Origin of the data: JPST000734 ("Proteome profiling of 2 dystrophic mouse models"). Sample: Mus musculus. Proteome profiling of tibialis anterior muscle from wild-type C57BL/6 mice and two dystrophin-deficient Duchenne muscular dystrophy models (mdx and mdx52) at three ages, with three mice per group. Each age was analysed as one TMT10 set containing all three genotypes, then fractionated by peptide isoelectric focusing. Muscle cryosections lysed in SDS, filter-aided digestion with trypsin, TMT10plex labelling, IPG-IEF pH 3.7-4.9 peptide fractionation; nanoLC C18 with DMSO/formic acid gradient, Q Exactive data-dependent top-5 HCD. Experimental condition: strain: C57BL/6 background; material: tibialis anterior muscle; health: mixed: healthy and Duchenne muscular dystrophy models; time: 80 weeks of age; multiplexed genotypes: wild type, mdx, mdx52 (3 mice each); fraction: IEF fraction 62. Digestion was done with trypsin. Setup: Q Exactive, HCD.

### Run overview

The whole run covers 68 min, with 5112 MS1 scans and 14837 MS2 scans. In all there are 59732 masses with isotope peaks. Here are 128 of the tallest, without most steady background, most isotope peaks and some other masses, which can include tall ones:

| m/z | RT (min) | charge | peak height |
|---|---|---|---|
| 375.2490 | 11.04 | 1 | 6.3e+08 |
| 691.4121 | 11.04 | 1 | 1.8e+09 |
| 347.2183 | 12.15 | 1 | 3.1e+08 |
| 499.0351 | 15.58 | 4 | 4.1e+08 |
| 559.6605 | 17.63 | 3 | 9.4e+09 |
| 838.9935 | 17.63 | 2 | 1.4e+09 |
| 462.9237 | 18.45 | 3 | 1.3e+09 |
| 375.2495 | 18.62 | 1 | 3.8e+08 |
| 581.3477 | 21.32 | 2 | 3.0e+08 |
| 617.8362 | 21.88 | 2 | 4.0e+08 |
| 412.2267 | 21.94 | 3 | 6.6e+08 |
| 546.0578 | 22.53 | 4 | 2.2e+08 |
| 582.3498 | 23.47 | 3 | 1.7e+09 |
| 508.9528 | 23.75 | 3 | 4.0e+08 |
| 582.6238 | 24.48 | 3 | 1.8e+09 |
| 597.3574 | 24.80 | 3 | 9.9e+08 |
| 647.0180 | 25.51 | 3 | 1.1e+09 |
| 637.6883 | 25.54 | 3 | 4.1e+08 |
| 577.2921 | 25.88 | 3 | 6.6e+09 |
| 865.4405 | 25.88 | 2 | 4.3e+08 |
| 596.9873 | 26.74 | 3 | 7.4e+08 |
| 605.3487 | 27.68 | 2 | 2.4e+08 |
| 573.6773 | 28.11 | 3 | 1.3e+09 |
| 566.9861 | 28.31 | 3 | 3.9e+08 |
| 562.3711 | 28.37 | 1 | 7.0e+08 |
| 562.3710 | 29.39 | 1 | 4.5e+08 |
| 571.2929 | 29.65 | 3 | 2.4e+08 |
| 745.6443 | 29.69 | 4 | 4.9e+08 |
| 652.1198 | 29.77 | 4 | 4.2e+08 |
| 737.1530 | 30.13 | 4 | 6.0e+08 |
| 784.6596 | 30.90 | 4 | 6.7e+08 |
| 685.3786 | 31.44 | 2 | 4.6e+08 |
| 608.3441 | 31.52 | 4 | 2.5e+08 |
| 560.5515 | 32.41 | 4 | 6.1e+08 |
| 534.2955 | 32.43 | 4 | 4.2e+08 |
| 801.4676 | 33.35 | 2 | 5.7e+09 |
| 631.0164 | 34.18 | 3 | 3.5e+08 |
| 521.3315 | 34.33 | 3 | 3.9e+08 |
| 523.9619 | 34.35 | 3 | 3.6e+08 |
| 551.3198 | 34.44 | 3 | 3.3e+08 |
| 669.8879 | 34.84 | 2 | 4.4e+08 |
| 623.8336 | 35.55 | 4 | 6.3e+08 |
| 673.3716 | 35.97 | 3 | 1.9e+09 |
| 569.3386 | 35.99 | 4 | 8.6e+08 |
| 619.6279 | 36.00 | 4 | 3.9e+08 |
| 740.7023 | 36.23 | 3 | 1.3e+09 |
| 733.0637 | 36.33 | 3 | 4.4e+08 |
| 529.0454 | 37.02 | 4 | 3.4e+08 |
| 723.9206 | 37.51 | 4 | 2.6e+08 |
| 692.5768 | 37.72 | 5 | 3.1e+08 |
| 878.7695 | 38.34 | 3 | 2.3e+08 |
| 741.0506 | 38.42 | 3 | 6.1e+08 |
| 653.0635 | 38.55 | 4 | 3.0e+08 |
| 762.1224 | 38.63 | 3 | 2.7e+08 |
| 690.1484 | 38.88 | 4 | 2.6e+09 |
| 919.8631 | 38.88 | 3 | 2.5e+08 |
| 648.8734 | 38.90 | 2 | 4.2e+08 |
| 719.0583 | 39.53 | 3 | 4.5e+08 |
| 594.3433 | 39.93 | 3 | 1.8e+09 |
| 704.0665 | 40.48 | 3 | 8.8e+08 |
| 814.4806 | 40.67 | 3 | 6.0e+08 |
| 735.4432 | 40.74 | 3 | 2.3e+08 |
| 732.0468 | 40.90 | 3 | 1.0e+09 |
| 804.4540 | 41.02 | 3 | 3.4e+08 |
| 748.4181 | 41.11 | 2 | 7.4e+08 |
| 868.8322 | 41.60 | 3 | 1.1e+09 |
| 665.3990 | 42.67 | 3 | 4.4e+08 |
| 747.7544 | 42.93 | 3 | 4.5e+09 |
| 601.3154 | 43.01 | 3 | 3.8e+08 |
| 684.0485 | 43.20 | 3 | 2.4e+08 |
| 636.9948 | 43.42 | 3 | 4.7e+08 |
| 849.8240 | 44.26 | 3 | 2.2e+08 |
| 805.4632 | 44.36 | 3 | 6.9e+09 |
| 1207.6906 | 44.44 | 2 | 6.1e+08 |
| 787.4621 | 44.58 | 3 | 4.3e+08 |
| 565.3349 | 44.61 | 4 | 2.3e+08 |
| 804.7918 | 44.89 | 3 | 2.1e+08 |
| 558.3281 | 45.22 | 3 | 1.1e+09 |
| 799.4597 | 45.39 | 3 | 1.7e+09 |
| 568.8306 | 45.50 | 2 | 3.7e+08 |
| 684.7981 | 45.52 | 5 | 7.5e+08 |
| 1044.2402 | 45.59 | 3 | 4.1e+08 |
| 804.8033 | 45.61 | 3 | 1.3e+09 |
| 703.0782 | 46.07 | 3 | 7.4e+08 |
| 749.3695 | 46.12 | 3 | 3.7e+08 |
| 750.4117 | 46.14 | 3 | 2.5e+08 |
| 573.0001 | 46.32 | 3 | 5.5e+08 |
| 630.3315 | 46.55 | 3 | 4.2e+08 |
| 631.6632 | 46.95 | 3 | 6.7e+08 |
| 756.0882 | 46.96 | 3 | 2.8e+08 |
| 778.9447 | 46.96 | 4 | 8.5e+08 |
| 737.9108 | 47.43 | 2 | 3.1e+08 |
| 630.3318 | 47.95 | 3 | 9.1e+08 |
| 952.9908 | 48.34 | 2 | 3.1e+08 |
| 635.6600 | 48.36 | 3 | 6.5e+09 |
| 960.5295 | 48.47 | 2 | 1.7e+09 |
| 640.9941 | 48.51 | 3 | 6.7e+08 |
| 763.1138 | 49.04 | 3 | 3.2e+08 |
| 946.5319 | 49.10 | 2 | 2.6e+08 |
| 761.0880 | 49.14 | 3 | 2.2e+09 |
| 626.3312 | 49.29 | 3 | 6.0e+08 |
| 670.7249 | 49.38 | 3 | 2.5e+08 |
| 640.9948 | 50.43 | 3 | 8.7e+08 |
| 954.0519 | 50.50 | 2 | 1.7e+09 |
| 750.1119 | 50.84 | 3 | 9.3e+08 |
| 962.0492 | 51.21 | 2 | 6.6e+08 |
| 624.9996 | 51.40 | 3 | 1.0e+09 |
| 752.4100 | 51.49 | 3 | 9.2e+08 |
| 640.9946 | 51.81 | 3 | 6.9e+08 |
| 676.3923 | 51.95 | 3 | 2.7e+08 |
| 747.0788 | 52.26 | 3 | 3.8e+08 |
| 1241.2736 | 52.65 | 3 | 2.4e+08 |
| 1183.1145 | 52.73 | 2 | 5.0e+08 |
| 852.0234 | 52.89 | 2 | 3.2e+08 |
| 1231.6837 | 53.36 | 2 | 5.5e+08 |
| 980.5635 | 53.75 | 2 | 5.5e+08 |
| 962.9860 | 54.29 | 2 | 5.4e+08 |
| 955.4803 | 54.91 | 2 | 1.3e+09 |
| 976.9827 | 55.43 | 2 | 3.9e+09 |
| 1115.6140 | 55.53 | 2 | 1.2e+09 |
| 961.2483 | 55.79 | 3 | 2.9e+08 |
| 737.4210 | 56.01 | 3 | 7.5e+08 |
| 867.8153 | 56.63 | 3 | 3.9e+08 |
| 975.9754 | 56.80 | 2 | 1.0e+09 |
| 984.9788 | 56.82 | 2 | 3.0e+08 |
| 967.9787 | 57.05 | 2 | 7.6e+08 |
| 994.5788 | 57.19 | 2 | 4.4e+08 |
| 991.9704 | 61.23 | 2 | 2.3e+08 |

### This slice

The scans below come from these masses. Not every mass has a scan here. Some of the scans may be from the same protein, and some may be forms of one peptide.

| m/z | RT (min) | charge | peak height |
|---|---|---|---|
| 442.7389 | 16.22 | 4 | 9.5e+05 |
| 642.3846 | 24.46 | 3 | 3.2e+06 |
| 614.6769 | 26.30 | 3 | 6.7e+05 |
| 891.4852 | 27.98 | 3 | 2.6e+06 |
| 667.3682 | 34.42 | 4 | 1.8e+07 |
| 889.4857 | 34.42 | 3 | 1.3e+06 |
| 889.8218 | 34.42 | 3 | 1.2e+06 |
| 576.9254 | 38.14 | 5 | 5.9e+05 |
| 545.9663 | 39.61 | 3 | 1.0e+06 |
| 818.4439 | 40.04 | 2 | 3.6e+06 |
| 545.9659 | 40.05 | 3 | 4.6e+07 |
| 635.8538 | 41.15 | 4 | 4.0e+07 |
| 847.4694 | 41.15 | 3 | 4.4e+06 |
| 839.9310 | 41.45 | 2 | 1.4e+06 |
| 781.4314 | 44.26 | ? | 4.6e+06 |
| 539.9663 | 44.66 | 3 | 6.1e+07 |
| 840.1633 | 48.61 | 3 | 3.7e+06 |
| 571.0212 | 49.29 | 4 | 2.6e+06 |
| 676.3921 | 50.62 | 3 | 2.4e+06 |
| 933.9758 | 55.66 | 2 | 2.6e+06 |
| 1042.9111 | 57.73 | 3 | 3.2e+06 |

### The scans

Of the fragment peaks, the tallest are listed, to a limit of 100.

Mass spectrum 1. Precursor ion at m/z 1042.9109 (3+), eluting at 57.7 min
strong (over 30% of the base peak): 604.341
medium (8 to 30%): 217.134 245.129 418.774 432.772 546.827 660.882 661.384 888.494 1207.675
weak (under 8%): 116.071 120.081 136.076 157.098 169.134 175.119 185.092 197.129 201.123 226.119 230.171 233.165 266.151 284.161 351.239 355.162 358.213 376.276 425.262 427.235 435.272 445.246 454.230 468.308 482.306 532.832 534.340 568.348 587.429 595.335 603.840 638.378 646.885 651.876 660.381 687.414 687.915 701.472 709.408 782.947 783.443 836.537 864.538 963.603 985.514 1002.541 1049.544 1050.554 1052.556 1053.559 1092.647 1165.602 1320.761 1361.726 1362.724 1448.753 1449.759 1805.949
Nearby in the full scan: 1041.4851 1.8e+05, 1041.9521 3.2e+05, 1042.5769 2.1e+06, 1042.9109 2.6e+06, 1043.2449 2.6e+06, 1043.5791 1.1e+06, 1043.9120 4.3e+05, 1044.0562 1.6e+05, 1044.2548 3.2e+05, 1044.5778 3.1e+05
Fragment annotation: 120.081 imm F, 136.076 imm Y, 157.098 internal-SP-CO, 169.134 internal-PV-CO, 175.119 y1, 185.092 internal-SP, 197.129 internal-PV, 201.123 internal-LS, 217.134 internal-PF-CO, 226.119 internal-PQ, 230.171 cleaved tag, 245.129 internal-PF, 266.151 internal-SPV-H2O, 284.161 internal-SPV, 351.239 b2++, 355.162 internal-PQE, 358.213 internal-IPF, 432.772 b3++, 435.272 y3, 445.246 internal-PFLS, 454.230 internal-PQEV, 482.306 b4++, 534.340 y4, 546.827 b5++, 587.429 b1, 595.335 b6-H2O++, 604.341 b6++, 651.876 b7-H2O++, 660.882 b7++, 661.384 b7++ isotope, 701.472 b2, 709.408 b8++, 782.947 b9++, 783.443 b9++ isotope, 836.537 a3, 864.538 b3, 888.494 y7, 963.603 b4, 985.514 y8-NH3, 1002.541 y8, 1092.647 b5, 1165.602 y9, 1207.675 b6, 1320.761 b7, 1361.726 y11, 1362.724 y11 isotope, 1448.753 y12, 1449.759 y12 isotope, 1805.949 y15
First choice: [+229.1629]-K[+229.1629]NYVEDIPFLSPVYNPQEVFIR as its M+1 isotope
How sure: 99%
Protein: Lysophosphatidic acid phosphatase type 6 (Acp6, Q8BP40)

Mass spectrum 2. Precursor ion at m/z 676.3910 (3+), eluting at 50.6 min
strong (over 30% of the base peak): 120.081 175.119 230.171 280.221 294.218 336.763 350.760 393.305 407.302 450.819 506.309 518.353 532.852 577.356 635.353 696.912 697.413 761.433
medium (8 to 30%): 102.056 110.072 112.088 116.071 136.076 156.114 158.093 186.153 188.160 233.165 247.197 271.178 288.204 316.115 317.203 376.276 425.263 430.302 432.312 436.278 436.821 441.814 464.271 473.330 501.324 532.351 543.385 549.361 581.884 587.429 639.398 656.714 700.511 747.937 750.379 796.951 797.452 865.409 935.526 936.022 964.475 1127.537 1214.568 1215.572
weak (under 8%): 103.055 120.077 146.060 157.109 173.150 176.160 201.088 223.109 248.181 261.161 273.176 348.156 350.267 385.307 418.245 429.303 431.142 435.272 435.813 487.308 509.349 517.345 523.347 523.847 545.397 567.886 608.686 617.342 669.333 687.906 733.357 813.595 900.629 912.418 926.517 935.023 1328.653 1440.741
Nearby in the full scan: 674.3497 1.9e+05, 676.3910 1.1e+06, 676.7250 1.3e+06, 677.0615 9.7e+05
Fragment annotation: 102.056 imm E, 112.088 imm R-NH3, 120.081 imm F, 136.076 imm Y, 157.109 y1-H2O, 158.093 y1-NH3, 175.119 y1, 201.088 internal-EA, 230.171 cleaved tag, 233.165 internal-FI-CO, 261.161 internal-FI, 271.178 y2-NH3, 288.204 y2, 294.218 b1++, 316.115 internal-DEA, 348.156 internal-EAF, 350.760 b2++, 407.302 b3++, 418.245 y3-NH3, 431.142 internal-DDEA, 435.272 y3, 441.814 b4-H2O++, 450.819 b4++, 506.309 y4, 523.347 b5-H2O++, 532.351 b5++, 532.852 b5++ isotope, 581.884 b6++, 587.429 b1, 617.342 y5-H2O, 635.353 y5, 639.398 b7++, 687.906 b8-H2O++, 696.912 b8++, 697.413 b8++ isotope, 700.511 b2, 733.357 y6-NH3, 750.379 y6, 761.433 b9++, 796.951 b10++, 797.452 b10++ isotope, 813.595 b3, 865.409 y7, 900.629 b4, 964.475 y8, 1127.537 y9, 1214.568 y10, 1215.572 y10 isotope, 1440.741 y12
First choice: [+229.1629]-K[+229.1629]LLSYVDDEAFIR
How sure: 99%
Protein: Glycogen phosphorylase, muscle form (Pygm, Q9WUB3)

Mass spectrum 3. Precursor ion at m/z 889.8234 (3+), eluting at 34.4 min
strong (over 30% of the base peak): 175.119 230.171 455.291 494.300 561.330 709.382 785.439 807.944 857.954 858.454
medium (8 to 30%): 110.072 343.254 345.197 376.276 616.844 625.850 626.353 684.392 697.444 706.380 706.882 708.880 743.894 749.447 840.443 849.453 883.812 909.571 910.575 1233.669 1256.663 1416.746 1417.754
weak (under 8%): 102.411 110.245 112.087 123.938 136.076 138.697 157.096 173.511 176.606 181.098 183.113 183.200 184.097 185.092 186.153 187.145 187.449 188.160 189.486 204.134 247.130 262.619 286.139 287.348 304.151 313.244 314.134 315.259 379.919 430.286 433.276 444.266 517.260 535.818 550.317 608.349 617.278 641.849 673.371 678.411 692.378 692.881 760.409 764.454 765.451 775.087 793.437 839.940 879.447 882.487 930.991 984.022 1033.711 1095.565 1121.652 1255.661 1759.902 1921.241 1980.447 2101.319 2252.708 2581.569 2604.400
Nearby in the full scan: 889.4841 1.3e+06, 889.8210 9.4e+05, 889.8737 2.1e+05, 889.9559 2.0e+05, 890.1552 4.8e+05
Fragment annotation: 112.087 imm R-NH3, 136.076 imm Y, 175.119 y1, 230.171 cleaved tag, 314.134 internal-PDT, 345.197 b1, 444.266 b2, 455.291 y5++, 561.330 y7++, 616.844 y8-H2O++, 625.850 y8++, 626.353 y8++ isotope, 678.411 y3-NH3, 684.392 b4-NH3, 708.880 b11++, 709.382 b11++ isotope, 879.447 b14++, 882.487 b6-NH3, 883.812 p-NH3+++, 909.571 y5, 910.575 y5 isotope, 1121.652 y7, 1233.669 y8-NH3, 1416.746 b11, 1417.754 b11 isotope
First choice: [+229.1629]-DVTRPTITTSDEPDTLYK[+229.1629]R as its M+1 isotope
How sure: 80%
Protein: Small ribosomal subunit protein uS10m (Mrps10, Q80ZK0), if the peptide is right

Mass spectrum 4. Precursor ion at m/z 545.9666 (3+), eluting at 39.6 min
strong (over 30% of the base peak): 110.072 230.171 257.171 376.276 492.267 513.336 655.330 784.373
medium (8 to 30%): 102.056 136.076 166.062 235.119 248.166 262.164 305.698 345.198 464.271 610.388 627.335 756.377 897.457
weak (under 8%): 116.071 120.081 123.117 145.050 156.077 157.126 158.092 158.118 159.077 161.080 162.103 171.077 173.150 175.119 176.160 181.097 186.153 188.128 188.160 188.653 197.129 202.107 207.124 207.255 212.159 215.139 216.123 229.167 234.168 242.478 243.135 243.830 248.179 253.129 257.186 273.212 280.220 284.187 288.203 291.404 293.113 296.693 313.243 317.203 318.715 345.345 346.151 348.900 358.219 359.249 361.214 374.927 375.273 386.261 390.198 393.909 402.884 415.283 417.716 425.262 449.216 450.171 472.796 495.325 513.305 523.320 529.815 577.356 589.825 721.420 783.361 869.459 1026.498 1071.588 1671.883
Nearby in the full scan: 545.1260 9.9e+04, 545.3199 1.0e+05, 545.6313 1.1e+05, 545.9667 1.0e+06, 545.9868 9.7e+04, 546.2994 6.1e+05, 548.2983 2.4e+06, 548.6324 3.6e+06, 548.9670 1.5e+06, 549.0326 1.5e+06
Fragment annotation: 102.056 imm E, 110.072 imm H, 120.081 imm F, 136.076 imm Y, 207.124 internal-PH-CO, 215.139 internal-EL-CO, 230.171 cleaved tag, 235.119 internal-PH, 243.135 internal-EL, 257.171 y2++, 293.113 internal-YE, 305.698 y3++, 317.203 a1, 345.198 b1, 359.249 y1-NH3, 361.214 y4-H2O++, 376.276 y1, 464.271 a2, 492.267 b2, 495.325 y2-H2O, 513.336 y2, 610.388 y3, 627.335 a3, 655.330 b3, 721.420 y4-H2O, 756.377 a4, 784.373 b4, 869.459 a5, 897.457 b5, 1026.498 b6
First choice: [+229.1629]-DFYELEPHK[+229.1629]
How sure: 99%
Protein: Glycogen phosphorylase, muscle form (Pygm, Q9WUB3)

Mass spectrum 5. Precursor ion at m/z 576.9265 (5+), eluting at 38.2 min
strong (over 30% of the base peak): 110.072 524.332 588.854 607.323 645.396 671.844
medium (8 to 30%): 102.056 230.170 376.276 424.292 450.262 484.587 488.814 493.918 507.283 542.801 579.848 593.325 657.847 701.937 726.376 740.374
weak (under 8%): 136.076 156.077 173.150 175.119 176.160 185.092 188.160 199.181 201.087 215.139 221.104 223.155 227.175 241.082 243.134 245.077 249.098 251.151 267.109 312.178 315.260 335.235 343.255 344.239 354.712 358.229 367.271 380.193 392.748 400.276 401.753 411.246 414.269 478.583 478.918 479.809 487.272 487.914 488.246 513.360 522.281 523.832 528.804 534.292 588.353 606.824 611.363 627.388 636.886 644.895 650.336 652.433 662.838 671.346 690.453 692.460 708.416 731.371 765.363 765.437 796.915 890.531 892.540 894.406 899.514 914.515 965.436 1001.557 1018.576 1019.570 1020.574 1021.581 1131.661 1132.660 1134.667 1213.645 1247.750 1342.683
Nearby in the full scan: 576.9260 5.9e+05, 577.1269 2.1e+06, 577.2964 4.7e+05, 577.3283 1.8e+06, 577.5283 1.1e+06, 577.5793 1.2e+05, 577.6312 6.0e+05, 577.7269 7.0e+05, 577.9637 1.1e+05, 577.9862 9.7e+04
Fragment annotation: 102.056 imm E, 110.072 imm H, 230.170 cleaved tag, 315.260 a1, 335.235 b4++, 343.255 b1, 367.271 y2++, 376.276 y1, 380.193 internal-EHL, 400.276 b2, 424.292 y3++, 479.809 y4-H2O++, 488.814 y4++, 513.360 b3, 524.332 y5++, 579.848 y6-H2O++, 588.854 y6++, 636.886 y7-NH3++, 645.396 y7++, 652.433 b4-NH3, 662.838 b10-NH3++, 671.346 b10++, 701.937 y8++, 731.371 b11-NH3++, 899.514 y11++
First choice: [+229.1629]-LGLRNDNAEEHLLEAENK[+229.1629]K[+229.1629]
How sure: 90%
Protein: B-cell receptor-associated protein 29 (Bcap29, Q61334)
Looks chimeric with: [+229.1629]-QEYDEAGPSIVHR (3+), giving 175.119 y1, 312.178 y2, 411.246 y3, 487.272 b2, 611.363 y5, 650.336 b3, 708.416 y6, 765.363 b4, 765.437 y7, 894.406 b5, 965.436 b6

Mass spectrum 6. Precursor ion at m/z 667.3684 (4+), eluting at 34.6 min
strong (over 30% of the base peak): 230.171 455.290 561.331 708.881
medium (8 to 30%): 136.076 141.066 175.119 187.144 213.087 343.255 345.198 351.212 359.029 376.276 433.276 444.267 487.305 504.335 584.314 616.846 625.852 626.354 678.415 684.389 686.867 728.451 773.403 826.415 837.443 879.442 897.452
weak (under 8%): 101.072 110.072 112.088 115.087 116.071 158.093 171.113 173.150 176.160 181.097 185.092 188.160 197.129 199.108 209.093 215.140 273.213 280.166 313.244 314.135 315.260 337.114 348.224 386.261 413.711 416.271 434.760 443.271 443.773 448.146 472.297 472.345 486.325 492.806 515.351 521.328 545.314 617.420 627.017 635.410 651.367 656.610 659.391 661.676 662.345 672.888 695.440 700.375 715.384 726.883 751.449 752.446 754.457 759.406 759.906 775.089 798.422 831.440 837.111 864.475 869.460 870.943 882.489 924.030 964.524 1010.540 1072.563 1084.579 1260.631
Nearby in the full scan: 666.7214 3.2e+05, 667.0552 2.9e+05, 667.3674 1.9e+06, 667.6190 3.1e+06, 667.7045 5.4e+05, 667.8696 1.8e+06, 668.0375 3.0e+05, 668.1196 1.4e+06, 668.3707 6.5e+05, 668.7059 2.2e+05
Fragment annotation: 112.088 imm R-NH3, 136.076 imm Y, 158.093 y1-NH3, 171.113 internal-PT-CO, 175.119 y1, 181.097 internal-PT-H2O, 185.092 internal-PD-CO, 187.144 internal-TI-CO, 197.129 internal-TI-H2O, 199.108 internal-PT, 213.087 internal-PD, 215.140 internal-TI, 230.171 cleaved tag, 314.135 internal-PDT, 345.198 b1, 348.224 y3++, 351.212 b4++, 416.271 a2, 444.267 b2, 455.290 y5++, 515.351 y2-NH3, 521.328 internal-YK[+229.1629], 545.314 b3, 561.331 y7++, 616.846 y8-H2O++, 625.852 y8++, 626.354 y8++ isotope, 651.367 b10++, 678.415 y3-NH3, 684.389 b4-NH3, 695.440 y3, 700.375 b11-NH3++, 708.881 b11++, 726.883 y10++, 773.403 b12++, 879.442 b14++, 882.489 b6-NH3
First choice: [+229.1629]-DVTRPTITTSDEPDTLYK[+229.1629]R
How sure: 99%
Protein: Small ribosomal subunit protein uS10m (Mrps10, Q80ZK0)

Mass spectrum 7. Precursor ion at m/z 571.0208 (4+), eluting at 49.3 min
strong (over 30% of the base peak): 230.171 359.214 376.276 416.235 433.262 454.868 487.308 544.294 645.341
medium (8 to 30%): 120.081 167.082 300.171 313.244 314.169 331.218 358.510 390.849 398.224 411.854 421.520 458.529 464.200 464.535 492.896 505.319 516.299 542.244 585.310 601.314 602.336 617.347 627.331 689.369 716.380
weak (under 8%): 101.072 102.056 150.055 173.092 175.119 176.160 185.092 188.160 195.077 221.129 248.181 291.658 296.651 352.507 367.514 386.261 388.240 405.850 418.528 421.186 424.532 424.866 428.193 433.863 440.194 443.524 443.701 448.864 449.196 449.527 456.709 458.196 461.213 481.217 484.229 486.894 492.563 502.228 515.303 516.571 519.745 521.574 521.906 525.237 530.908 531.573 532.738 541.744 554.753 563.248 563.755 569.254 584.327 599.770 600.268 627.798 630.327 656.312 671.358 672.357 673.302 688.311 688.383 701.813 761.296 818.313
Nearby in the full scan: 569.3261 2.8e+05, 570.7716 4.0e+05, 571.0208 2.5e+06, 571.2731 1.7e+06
Fragment annotation: none made
First choice: no reliable match

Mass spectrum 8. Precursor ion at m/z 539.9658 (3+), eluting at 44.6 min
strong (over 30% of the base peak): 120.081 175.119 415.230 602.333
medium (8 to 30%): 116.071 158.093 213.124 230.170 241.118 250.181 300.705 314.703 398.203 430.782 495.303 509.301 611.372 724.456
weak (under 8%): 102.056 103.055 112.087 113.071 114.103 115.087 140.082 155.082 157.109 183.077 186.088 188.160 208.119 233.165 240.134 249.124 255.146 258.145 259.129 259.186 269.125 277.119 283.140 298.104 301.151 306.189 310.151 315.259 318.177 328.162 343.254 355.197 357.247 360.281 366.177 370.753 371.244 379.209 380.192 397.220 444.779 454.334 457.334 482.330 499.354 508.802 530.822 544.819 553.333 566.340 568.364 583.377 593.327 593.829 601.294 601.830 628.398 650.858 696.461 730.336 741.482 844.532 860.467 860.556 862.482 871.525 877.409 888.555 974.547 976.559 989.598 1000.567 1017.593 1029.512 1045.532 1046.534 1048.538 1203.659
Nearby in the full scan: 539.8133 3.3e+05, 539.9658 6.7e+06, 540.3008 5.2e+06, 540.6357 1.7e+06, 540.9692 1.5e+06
Fragment annotation: 102.056 imm E, 112.087 imm R-NH3, 120.081 imm F, 157.109 y1-H2O, 158.093 y1-NH3, 175.119 y1, 208.119 y3++, 213.124 internal-PE[+14.0157]-CO, 230.170 cleaved tag, 241.118 internal-PE[+14.0157], 249.124 internal-FE-CO, 250.181 b2++, 277.119 internal-FE, 301.151 y5++, 306.189 b3-NH3++, 314.703 b3++, 315.259 a1, 318.177 y2, 343.254 b1, 371.244 b4++, 397.220 y3-H2O, 398.203 y3-NH3, 415.230 y3, 444.779 b5++, 482.330 b2-NH3, 499.354 b2, 509.301 b6++, 544.819 b7++, 593.327 b8-H2O++, 593.829 b8-H2O++ isotope, 601.294 y5, 602.333 b8++, 611.372 b3-NH3, 628.398 b3, 650.858 b9++, 724.456 b4-NH3, 730.336 y6, 741.482 b4, 860.556 a5, 871.525 b5-NH3, 877.409 y7, 888.555 b5, 989.598 a6, 1000.567 b6-NH3, 1017.593 b6, 1203.659 b8
First choice: [+229.1629]-LRELFEADPE[+14.0157]R
How sure: 90%
Protein: Glucose-6-phosphate isomerase (Gpi, P06745)

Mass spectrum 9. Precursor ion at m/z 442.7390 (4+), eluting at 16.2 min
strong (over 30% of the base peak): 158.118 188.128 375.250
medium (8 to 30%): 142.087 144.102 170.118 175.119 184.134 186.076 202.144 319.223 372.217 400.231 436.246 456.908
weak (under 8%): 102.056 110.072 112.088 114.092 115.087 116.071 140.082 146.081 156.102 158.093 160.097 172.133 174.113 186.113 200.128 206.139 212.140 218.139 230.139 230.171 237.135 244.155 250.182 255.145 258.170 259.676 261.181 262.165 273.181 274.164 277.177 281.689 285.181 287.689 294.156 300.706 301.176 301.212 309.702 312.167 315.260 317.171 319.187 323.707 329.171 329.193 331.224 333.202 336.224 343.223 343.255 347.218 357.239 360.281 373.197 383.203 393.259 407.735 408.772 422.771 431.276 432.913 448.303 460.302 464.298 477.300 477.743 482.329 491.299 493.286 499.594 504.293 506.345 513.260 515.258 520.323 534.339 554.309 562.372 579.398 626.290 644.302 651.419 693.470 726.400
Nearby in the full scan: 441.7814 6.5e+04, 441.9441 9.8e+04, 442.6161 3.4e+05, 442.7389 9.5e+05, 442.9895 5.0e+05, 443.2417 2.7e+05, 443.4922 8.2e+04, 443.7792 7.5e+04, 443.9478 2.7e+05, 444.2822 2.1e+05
Fragment annotation: 102.056 imm E, 112.088 imm R-NH3, 158.093 y1-NH3, 175.119 y1, 230.171 cleaved tag, 250.182 b2++, 255.145 y2-NH3, 312.167 y3-NH3, 315.260 a1, 329.193 y3, 343.255 b1, 372.217 b4++, 383.203 y4-NH3, 400.231 y4, 407.735 b5++, 436.246 b6++, 456.908 b10+++, 477.743 y9++, 482.329 b2-NH3, 499.594 b12+++, 513.260 y10++, 515.258 y5, 554.309 b8-NH3++, 626.290 y6-H2O, 644.302 y6, 726.400 b4-NH3
First choice: [+229.1629]-LREDAGPREDAGPR
How sure: 99%
Protein: LEM domain-containing protein 2 (Lemd2, Q6DVA0)

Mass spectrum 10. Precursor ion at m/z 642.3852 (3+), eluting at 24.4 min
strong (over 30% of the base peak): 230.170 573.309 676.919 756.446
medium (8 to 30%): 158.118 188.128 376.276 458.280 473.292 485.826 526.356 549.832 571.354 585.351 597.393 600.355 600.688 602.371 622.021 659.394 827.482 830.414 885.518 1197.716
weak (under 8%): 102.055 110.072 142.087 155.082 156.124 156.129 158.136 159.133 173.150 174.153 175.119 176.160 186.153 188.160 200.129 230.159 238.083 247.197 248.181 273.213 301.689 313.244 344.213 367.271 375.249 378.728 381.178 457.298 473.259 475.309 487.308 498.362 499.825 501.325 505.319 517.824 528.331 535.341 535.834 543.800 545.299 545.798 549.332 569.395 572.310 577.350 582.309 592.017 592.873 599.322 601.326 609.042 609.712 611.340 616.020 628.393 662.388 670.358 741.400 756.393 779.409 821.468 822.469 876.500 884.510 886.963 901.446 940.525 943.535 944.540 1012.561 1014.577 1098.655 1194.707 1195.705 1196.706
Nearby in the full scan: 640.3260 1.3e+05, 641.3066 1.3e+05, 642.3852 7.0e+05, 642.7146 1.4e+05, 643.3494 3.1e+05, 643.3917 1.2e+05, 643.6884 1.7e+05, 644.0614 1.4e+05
Fragment annotation: 102.055 imm E, 230.170 cleaved tag, 301.689 y3++, 376.276 y1, 378.728 y5++, 381.178 internal-PGPE, 458.280 b1, 487.308 y2-H2O, 505.319 y2, 526.356 internal-PAK[+229.1629], 549.832 b5++, 573.309 b2, 585.351 b6++, 592.873 y7++, 597.393 internal-PAK[+229.1629]A, 602.371 y3, 628.393 y8++, 659.394 y4, 662.388 b8++, 670.358 b3, 676.919 y9++, 741.400 b4, 756.446 y5, 827.482 y6, 1098.655 b5
First choice: [+229.1629]-K[+100.0160]DPAK[+229.1629]APGPEK[+229.1629]
How sure: 90%
Protein: Myosin light chain kinase 2, skeletal/cardiac muscle (Mylk2, Q8VCR8)

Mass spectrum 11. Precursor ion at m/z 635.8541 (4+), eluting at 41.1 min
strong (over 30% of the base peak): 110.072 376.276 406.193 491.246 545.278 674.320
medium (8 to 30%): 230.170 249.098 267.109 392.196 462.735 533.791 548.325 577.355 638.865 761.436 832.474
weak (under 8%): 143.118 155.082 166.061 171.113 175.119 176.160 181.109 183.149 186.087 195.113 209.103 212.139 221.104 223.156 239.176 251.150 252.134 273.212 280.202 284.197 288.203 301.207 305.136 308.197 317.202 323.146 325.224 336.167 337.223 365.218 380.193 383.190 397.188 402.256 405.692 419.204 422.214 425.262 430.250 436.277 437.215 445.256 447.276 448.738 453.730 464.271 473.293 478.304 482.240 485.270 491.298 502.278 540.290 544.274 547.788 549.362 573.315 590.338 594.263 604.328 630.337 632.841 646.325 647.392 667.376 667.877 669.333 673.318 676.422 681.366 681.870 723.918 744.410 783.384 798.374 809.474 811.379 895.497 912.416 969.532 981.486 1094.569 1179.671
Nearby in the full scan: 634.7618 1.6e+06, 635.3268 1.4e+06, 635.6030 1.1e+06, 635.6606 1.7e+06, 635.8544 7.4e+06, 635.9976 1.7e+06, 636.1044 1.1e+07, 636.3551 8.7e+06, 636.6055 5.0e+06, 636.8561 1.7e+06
Fragment annotation: 110.072 imm H, 143.118 internal-LG-CO, 155.082 internal-GP, 171.113 internal-LG, 181.109 internal-HA-CO, 186.087 internal-AN, 195.113 internal-PP, 209.103 internal-HA, 223.156 internal-HL-CO, 230.170 cleaved tag, 249.098 internal-EH-H2O, 251.150 internal-HL, 252.134 internal-GPP, 267.109 internal-EH, 273.212 a1, 284.197 internal-LGI, 301.207 b1, 308.197 internal-PPI, 323.146 internal-HAN, 365.218 internal-LGPP, 376.276 y1, 380.193 internal-EHL, 397.188 b5-H2O++, 402.256 a2, 406.193 b5++, 422.214 internal-HANV, 430.250 b2, 437.215 internal-EHLG, 445.256 y11+++, 453.730 b6-H2O++, 462.735 b6++, 473.293 y2-H2O, 482.240 b7-H2O++, 485.270 y7++, 491.246 b7++, 491.298 y2, 545.278 b3, 547.788 b8++, 548.325 y3, 590.338 y9++, 604.328 b9++, 630.337 internal-PPIHAN, 632.841 b10++, 638.865 y10++, 646.325 a4, 647.392 y4, 667.376 y11++, 667.877 y11++ isotope, 674.320 b4, 681.366 b11++, 681.870 b11++ isotope, 723.918 y12++, 744.410 y5-NH3, 761.436 y5, 783.384 a5, 811.379 b5, 832.474 y6, 969.532 y7, 981.486 b7, 1094.569 b8, 1179.671 y9
First choice: [+229.1629]-AEDEHLGILGPPIHANVGDK[+229.1629]
How sure: 99%
Protein: Ceruloplasmin (Cp, Q61147)

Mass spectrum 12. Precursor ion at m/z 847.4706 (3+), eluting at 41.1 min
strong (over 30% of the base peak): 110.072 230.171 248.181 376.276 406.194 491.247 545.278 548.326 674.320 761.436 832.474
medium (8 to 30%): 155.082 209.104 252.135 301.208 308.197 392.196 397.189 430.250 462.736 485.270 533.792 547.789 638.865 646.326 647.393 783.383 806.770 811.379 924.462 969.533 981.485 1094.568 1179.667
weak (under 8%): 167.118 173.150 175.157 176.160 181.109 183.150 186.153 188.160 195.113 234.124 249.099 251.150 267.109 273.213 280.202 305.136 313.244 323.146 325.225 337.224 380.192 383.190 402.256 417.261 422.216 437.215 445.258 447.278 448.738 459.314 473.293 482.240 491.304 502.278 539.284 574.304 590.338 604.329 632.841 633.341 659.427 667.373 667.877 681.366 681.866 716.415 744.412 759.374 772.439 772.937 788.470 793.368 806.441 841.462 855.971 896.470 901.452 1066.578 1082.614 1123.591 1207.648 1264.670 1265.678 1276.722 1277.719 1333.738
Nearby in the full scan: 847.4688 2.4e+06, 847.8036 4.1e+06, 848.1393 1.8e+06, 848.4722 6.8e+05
Same neutral mass as scan 11, in a different charge state and at about the same time. Shared peaks include scan 11's y5, y6, y7, y7++, y9, y9++, y10++ and y11++.
Fragment annotation: 110.072 imm H, 155.082 internal-GP, 167.118 internal-PP-CO, 181.109 internal-HA-CO, 195.113 internal-PP, 209.104 internal-HA, 230.171 cleaved tag, 249.099 internal-EH-H2O, 251.150 internal-HL, 252.135 internal-GPP, 267.109 internal-EH, 273.213 a1, 301.208 b1, 308.197 internal-PPI, 323.146 internal-HAN, 376.276 y1, 380.192 internal-EHL, 397.189 b5-H2O++, 402.256 a2, 406.194 b5++, 422.216 internal-HANV, 430.250 b2, 437.215 internal-EHLG, 445.258 internal-PPIH, 462.736 b6++, 473.293 y2-H2O, 482.240 b7-H2O++, 485.270 y7++, 491.247 b7++, 491.304 y2, 545.278 b3, 547.789 b8++, 548.326 y3, 590.338 y9++, 604.329 b9++, 632.841 b10++, 633.341 b10++ isotope, 638.865 y10++, 646.326 a4, 647.393 y4, 667.373 y11++, 667.877 y11++ isotope, 674.320 b4, 681.366 b11++, 681.866 b11++ isotope, 744.412 y5-NH3, 761.436 y5, 783.383 a5, 793.368 b5-H2O, 811.379 b5, 832.474 y6, 841.462 p-H2O+++, 896.470 a6, 924.462 b6, 969.533 y7, 981.485 b7, 1066.578 a8, 1082.614 y8, 1094.568 b8, 1179.667 y9, 1207.648 b9, 1264.670 b10, 1265.678 b10 isotope, 1276.722 y10, 1277.719 y10 isotope, 1333.738 y11
First choice: [+229.1629]-AEDEHLGILGPPIHANVGDK[+229.1629]
How sure: 99%
Protein: Ceruloplasmin (Cp, Q61147)

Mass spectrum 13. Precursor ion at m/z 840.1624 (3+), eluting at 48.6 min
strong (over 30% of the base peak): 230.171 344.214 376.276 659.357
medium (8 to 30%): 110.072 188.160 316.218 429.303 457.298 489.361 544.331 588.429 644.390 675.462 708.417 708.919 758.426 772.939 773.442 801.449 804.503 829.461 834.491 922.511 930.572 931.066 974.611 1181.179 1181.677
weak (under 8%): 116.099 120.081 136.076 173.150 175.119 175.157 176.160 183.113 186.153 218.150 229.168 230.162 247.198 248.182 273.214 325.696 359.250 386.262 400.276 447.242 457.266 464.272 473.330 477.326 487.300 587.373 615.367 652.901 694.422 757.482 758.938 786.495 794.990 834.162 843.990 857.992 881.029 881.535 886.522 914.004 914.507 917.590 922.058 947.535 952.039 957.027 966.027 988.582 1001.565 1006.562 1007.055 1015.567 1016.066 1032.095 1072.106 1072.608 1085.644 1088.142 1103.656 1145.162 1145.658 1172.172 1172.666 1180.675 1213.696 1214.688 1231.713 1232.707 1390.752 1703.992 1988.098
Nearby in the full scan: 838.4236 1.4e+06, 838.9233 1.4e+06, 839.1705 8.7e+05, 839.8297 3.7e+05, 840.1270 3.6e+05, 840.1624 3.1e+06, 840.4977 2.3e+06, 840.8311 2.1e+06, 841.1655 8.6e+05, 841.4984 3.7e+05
Fragment annotation: 230.171 cleaved tag, 316.218 a1, 344.214 b1, 359.250 y1-NH3, 376.276 y1, 429.303 a2, 457.298 b2, 489.361 y2, 544.331 b3, 587.373 internal-TK[+229.1629]Q, 588.429 y3, 615.367 internal-K[+229.1629]QE, 644.390 b8++, 659.357 b4, 675.462 y4, 708.417 b9++, 708.919 b9++ isotope, 758.426 b5, 772.939 b10++, 773.442 b10++ isotope, 786.495 y5-H2O, 794.990 y10++, 801.449 b11++, 804.503 y5, 829.461 b6, 834.162 p-H2O+++, 834.491 p-NH3+++, 857.992 b12++, 881.029 y12++, 881.535 y12++ isotope, 914.004 b13-NH3++, 914.507 b13-NH3++ isotope, 917.590 y6, 922.058 y13-NH3++, 922.511 b13++, 930.572 y13++, 931.066 y13++ isotope, 957.027 b14-H2O++, 966.027 b14++, 974.611 y7, 1006.562 b15-H2O++, 1007.055 b15-NH3++, 1015.567 b15++, 1016.066 b15++ isotope, 1072.106 b16++, 1072.608 b16++ isotope, 1085.644 y8-H2O, 1088.142 y16++, 1103.656 y8, 1213.696 y9-H2O, 1214.688 y9-NH3, 1231.713 y9, 1232.707 y9 isotope
First choice: [+229.1629]-NLSDVATK[+229.1629]QEGLESVLK[+229.1629]
How sure: 99%
Protein: Junction plakoglobin (Jup, Q02257)

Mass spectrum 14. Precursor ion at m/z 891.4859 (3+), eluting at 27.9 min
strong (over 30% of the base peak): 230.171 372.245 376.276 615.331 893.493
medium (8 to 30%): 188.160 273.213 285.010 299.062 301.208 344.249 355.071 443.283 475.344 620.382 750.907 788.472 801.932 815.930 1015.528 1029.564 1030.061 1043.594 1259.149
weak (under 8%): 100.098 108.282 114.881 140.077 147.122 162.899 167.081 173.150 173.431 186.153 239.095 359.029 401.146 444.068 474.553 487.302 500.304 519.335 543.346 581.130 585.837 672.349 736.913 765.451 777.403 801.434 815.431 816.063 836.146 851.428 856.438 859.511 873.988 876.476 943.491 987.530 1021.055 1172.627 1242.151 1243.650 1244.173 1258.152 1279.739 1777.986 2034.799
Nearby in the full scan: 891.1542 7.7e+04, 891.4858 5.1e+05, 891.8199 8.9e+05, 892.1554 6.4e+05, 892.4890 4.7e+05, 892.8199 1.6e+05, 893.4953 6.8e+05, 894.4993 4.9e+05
Fragment annotation: 230.171 cleaved tag, 273.213 a1, 301.208 b1, 344.249 a2, 372.245 b2, 376.276 y1, 443.283 b3, 500.304 b4, 519.335 y2, 615.331 b5, 620.382 y3, 672.349 b6, 750.907 b12++, 765.451 y10++, 788.472 y5, 815.431 b13++, 856.438 b8, 859.511 y6, 1021.055 y16-NH3++, 1029.564 y16++, 1043.594 y8, 1172.627 y9
First choice: [+229.1629]-AAAGDGPSASEK[+229.1629]EPSAPATE[+14.0157]K[+229.1629]
How sure: 90%
Protein: Myosin light chain kinase 2, skeletal/cardiac muscle (Mylk2, Q8VCR8)

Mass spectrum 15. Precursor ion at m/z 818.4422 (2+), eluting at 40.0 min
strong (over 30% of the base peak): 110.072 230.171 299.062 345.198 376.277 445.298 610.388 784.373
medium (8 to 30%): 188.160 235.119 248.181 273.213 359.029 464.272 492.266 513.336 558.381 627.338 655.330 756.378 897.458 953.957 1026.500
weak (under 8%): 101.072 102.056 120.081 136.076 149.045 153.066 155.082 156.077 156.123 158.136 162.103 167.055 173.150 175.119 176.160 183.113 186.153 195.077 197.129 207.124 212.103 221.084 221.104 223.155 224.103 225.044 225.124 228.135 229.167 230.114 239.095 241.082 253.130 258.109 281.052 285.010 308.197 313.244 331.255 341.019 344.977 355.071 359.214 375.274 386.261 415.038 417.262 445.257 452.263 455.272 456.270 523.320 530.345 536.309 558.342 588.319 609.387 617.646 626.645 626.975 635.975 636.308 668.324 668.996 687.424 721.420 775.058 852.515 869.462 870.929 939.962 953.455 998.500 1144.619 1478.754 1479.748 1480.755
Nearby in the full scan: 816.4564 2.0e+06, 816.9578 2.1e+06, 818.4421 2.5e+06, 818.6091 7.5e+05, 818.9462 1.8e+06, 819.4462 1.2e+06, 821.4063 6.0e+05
The same neutral mass as scan 4, at another charge and at about the same time. Shared peaks include that scan's b2, b3, b4, b5, b6, y1, y2 and y3.
Fragment annotation: 102.056 imm E, 110.072 imm H, 120.081 imm F, 136.076 imm Y, 207.124 internal-PH-CO, 230.171 cleaved tag, 235.119 internal-PH, 345.198 b1, 376.277 y1, 464.272 a2, 492.266 b2, 513.336 y2, 610.388 y3, 627.338 a3, 655.330 b3, 721.420 y4-H2O, 756.378 a4, 784.373 b4, 852.515 y5, 869.462 a5, 897.458 b5, 998.500 a6, 1026.500 b6, 1144.619 y7
First choice: [+229.1629]-DFYELEPHK[+229.1629]
How sure: 99%
Protein: Glycogen phosphorylase, muscle form (Pygm, Q9WUB3)

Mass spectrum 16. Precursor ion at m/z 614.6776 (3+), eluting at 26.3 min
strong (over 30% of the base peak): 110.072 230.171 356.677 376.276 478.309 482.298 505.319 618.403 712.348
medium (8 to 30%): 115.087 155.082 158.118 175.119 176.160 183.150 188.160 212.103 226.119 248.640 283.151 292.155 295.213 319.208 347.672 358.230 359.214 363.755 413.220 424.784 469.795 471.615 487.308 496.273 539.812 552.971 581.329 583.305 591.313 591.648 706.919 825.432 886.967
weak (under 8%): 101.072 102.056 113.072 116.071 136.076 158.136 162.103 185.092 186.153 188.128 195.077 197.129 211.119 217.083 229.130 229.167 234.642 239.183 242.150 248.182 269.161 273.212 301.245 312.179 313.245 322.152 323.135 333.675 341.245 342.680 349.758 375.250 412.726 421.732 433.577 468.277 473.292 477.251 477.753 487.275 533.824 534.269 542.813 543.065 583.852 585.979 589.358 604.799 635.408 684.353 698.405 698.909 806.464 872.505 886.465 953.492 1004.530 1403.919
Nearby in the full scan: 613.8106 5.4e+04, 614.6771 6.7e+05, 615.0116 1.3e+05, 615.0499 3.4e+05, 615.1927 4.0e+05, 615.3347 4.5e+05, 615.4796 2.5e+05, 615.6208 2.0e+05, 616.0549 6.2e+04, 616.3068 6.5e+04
Fragment annotation: 101.072 imm Q, 102.056 imm E, 110.072 imm H, 230.171 cleaved tag, 248.640 b2++, 283.151 b3-H2O++, 292.155 b3++, 347.672 b4-H2O++, 356.677 b4++, 359.214 b1, 376.276 y1, 413.220 b5++, 468.277 a2, 477.251 b6++, 477.753 b6++ isotope, 487.308 y2-H2O, 496.273 b2, 505.319 y2, 583.305 b3, 618.403 y3, 684.353 a4, 712.348 b4, 825.432 b5, 872.505 y5-NH3, 953.492 b6
First choice: [+229.1629]-EHSELQN[+0.9840]RLEK[+229.1629]
How sure: 90%
Protein: B-cell receptor-associated protein 29 (Bcap29, Q61334)

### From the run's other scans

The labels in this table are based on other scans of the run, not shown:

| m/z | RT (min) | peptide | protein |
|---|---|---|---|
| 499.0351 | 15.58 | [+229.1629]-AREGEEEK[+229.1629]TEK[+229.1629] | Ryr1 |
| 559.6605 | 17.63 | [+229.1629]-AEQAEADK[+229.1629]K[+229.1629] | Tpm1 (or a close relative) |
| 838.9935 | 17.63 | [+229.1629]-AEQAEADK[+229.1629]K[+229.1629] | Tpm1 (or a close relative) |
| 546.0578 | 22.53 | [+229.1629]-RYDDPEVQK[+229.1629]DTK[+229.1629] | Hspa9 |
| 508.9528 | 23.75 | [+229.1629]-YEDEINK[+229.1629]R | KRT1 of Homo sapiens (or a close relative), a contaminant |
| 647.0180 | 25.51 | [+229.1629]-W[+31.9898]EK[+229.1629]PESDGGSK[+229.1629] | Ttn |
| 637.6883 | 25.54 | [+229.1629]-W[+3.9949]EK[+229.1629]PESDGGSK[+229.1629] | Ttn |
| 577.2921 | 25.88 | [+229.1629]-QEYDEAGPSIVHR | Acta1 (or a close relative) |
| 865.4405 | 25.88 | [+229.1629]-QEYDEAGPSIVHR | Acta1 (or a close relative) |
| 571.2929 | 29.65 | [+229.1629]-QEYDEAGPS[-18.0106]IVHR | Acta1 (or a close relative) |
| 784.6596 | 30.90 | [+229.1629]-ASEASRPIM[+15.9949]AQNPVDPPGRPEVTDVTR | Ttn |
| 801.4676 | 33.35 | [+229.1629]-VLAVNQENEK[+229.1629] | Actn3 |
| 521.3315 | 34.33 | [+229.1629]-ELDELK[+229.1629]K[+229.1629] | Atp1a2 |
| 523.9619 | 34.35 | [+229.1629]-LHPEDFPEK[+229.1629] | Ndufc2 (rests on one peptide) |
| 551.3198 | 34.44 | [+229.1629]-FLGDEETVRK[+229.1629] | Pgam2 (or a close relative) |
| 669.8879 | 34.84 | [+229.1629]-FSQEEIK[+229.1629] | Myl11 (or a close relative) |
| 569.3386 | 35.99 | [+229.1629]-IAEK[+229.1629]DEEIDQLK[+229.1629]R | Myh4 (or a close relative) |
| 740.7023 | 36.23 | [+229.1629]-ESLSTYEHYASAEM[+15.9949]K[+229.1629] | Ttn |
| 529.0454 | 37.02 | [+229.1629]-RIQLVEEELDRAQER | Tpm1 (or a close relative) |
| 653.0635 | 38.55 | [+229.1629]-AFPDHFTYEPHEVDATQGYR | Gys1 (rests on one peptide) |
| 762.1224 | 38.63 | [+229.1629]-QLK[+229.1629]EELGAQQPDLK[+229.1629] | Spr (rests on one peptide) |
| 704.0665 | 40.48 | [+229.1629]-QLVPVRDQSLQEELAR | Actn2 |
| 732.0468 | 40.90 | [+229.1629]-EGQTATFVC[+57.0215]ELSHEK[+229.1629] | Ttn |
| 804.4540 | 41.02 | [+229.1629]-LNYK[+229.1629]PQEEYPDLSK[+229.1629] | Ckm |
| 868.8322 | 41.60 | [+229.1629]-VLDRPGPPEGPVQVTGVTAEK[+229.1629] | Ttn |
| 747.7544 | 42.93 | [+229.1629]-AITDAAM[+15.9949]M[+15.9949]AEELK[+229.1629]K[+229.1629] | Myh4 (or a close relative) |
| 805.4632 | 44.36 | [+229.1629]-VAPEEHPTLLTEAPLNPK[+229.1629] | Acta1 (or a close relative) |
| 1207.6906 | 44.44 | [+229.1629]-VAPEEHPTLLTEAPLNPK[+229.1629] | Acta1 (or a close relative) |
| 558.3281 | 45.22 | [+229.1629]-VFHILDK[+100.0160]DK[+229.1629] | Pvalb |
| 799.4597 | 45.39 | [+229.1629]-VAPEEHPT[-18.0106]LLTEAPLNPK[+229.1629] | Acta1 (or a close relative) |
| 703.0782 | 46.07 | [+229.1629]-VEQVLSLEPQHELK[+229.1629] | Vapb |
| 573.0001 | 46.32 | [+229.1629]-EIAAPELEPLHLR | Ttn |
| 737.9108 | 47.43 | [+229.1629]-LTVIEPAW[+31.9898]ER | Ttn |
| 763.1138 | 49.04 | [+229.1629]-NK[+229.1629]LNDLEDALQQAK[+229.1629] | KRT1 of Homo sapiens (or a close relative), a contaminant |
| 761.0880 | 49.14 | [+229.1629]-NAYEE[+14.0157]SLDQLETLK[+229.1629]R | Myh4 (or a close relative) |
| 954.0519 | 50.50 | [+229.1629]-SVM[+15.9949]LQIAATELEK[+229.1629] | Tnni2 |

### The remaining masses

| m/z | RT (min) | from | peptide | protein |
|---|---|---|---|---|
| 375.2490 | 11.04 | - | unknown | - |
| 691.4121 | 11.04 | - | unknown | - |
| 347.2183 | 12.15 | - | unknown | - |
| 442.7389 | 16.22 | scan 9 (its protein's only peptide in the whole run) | [+229.1629]-LREDAGPREDAGPR | Lemd2 (rests on one peptide) |
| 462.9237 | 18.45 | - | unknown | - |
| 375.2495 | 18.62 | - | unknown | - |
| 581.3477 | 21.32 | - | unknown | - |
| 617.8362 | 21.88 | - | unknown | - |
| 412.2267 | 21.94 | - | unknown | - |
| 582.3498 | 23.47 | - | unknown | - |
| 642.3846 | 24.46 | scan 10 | [+229.1629]-K[+100.0160]DPAK[+229.1629]APGPEK[+229.1629] | Mylk2 |
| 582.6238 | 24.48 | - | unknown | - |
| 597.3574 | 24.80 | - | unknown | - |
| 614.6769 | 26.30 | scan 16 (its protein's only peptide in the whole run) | [+229.1629]-EHSELQN[+0.9840]RLEK[+229.1629] | Bcap29 (rests on one peptide) |
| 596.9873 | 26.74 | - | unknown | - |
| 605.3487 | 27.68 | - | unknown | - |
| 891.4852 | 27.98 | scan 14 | [+229.1629]-AAAGDGPSASEK[+229.1629]EPSAPATE[+14.0157]K[+229.1629] | Mylk2 |
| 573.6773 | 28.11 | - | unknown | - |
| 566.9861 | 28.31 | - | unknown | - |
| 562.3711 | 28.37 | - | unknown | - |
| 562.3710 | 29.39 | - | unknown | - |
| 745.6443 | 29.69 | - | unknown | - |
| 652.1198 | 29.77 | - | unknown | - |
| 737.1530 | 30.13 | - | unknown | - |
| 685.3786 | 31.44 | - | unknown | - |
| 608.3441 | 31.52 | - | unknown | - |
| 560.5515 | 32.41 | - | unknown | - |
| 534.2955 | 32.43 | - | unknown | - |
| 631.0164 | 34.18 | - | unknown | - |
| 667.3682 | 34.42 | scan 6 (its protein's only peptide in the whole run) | [+229.1629]-DVTRPTITTSDEPDTLYK[+229.1629]R | Mrps10 (rests on one peptide) |
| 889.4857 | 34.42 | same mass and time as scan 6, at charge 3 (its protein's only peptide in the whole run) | [+229.1629]-DVTRPTITTSDEPDTLYK[+229.1629]R | Mrps10 (rests on one peptide) |
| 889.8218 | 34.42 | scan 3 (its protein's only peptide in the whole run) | [+229.1629]-DVTRPTITTSDEPDTLYK[+229.1629]R as its M+1 isotope (uncertain) | Mrps10, if the peptide is right (rests on one peptide) |
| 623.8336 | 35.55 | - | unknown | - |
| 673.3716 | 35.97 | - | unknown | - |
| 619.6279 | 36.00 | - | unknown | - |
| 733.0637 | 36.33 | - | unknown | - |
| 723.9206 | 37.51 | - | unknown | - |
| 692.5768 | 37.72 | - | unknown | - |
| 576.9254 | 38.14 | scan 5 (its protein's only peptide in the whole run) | [+229.1629]-LGLRNDNAEEHLLEAENK[+229.1629]K[+229.1629] | Bcap29 (rests on one peptide) |
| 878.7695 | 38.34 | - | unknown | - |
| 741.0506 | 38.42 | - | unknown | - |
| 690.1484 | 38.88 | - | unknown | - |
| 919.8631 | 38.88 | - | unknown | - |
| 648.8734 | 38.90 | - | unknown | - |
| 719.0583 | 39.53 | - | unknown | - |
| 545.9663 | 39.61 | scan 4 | [+229.1629]-DFYELEPHK[+229.1629] | Pygm |
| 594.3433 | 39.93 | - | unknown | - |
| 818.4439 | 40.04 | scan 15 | [+229.1629]-DFYELEPHK[+229.1629] | Pygm |
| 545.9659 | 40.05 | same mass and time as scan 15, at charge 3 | [+229.1629]-DFYELEPHK[+229.1629] | Pygm |
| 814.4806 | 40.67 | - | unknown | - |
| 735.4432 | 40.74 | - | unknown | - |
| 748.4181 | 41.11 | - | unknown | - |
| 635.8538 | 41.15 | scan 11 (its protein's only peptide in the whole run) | [+229.1629]-AEDEHLGILGPPIHANVGDK[+229.1629] | Cp (rests on one peptide) |
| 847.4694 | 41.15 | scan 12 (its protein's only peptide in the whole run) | [+229.1629]-AEDEHLGILGPPIHANVGDK[+229.1629] | Cp (rests on one peptide) |
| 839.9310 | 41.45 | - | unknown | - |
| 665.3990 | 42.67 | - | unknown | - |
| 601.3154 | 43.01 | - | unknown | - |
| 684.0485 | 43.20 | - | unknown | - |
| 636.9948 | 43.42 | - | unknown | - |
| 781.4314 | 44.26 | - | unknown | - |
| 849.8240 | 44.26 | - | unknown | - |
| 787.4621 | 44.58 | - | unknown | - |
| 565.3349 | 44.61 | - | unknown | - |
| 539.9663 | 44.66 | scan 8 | [+229.1629]-LRELFEADPE[+14.0157]R | Gpi |
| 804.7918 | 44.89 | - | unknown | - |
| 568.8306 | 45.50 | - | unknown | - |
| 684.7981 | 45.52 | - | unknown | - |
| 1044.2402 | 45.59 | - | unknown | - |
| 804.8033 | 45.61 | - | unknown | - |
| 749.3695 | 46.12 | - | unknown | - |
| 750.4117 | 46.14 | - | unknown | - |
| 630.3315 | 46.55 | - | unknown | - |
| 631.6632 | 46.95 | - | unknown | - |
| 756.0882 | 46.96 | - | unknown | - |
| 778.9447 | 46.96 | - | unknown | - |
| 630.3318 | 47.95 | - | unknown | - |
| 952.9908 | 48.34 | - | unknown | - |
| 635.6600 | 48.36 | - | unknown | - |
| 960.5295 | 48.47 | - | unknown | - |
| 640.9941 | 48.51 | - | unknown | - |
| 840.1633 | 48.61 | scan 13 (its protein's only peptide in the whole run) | [+229.1629]-NLSDVATK[+229.1629]QEGLESVLK[+229.1629] | Jup (rests on one peptide) |
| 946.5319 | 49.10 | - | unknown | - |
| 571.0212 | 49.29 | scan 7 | unknown | - |
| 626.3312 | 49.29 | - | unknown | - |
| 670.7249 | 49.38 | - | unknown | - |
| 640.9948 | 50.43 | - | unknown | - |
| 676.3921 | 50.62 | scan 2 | [+229.1629]-K[+229.1629]LLSYVDDEAFIR | Pygm |
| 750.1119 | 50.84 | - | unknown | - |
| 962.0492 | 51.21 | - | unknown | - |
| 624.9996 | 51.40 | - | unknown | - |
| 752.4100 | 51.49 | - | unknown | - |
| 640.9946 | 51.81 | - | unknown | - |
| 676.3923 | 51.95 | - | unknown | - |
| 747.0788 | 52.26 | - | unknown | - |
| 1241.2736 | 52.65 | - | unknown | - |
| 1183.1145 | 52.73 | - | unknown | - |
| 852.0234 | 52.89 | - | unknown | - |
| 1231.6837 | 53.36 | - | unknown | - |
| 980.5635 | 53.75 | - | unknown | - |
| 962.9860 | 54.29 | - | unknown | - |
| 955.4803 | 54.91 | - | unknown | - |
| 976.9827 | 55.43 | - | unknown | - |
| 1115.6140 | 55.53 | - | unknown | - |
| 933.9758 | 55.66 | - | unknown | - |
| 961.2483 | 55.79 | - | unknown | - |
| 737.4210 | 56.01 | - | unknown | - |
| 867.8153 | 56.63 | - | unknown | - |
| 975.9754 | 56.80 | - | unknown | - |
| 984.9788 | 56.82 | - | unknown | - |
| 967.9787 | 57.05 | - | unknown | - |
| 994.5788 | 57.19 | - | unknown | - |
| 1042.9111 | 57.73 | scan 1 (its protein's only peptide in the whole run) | [+229.1629]-K[+229.1629]NYVEDIPFLSPVYNPQEVFIR as its M+1 isotope | Acp6 (rests on one peptide) |
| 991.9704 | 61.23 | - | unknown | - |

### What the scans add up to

- Scans 2, 4 and 15: 2 peptides of Glycogen phosphorylase, muscle form (Pygm, Q9WUB3). These scans cover residues 471-479 and 521-533 of its 842 residues.
- Scans 5 and 16: 2 peptides of B-cell receptor-associated protein 29 (Bcap29, Q61334). These scans cover residues 160-178 and 224-234 of its 240 residues.
- Scans 10 and 14: 2 peptides of Myosin light chain kinase 2, skeletal/cardiac muscle (Mylk2, Q8VCR8). These scans cover residues 23-43 and 70-80 of its 613 residues.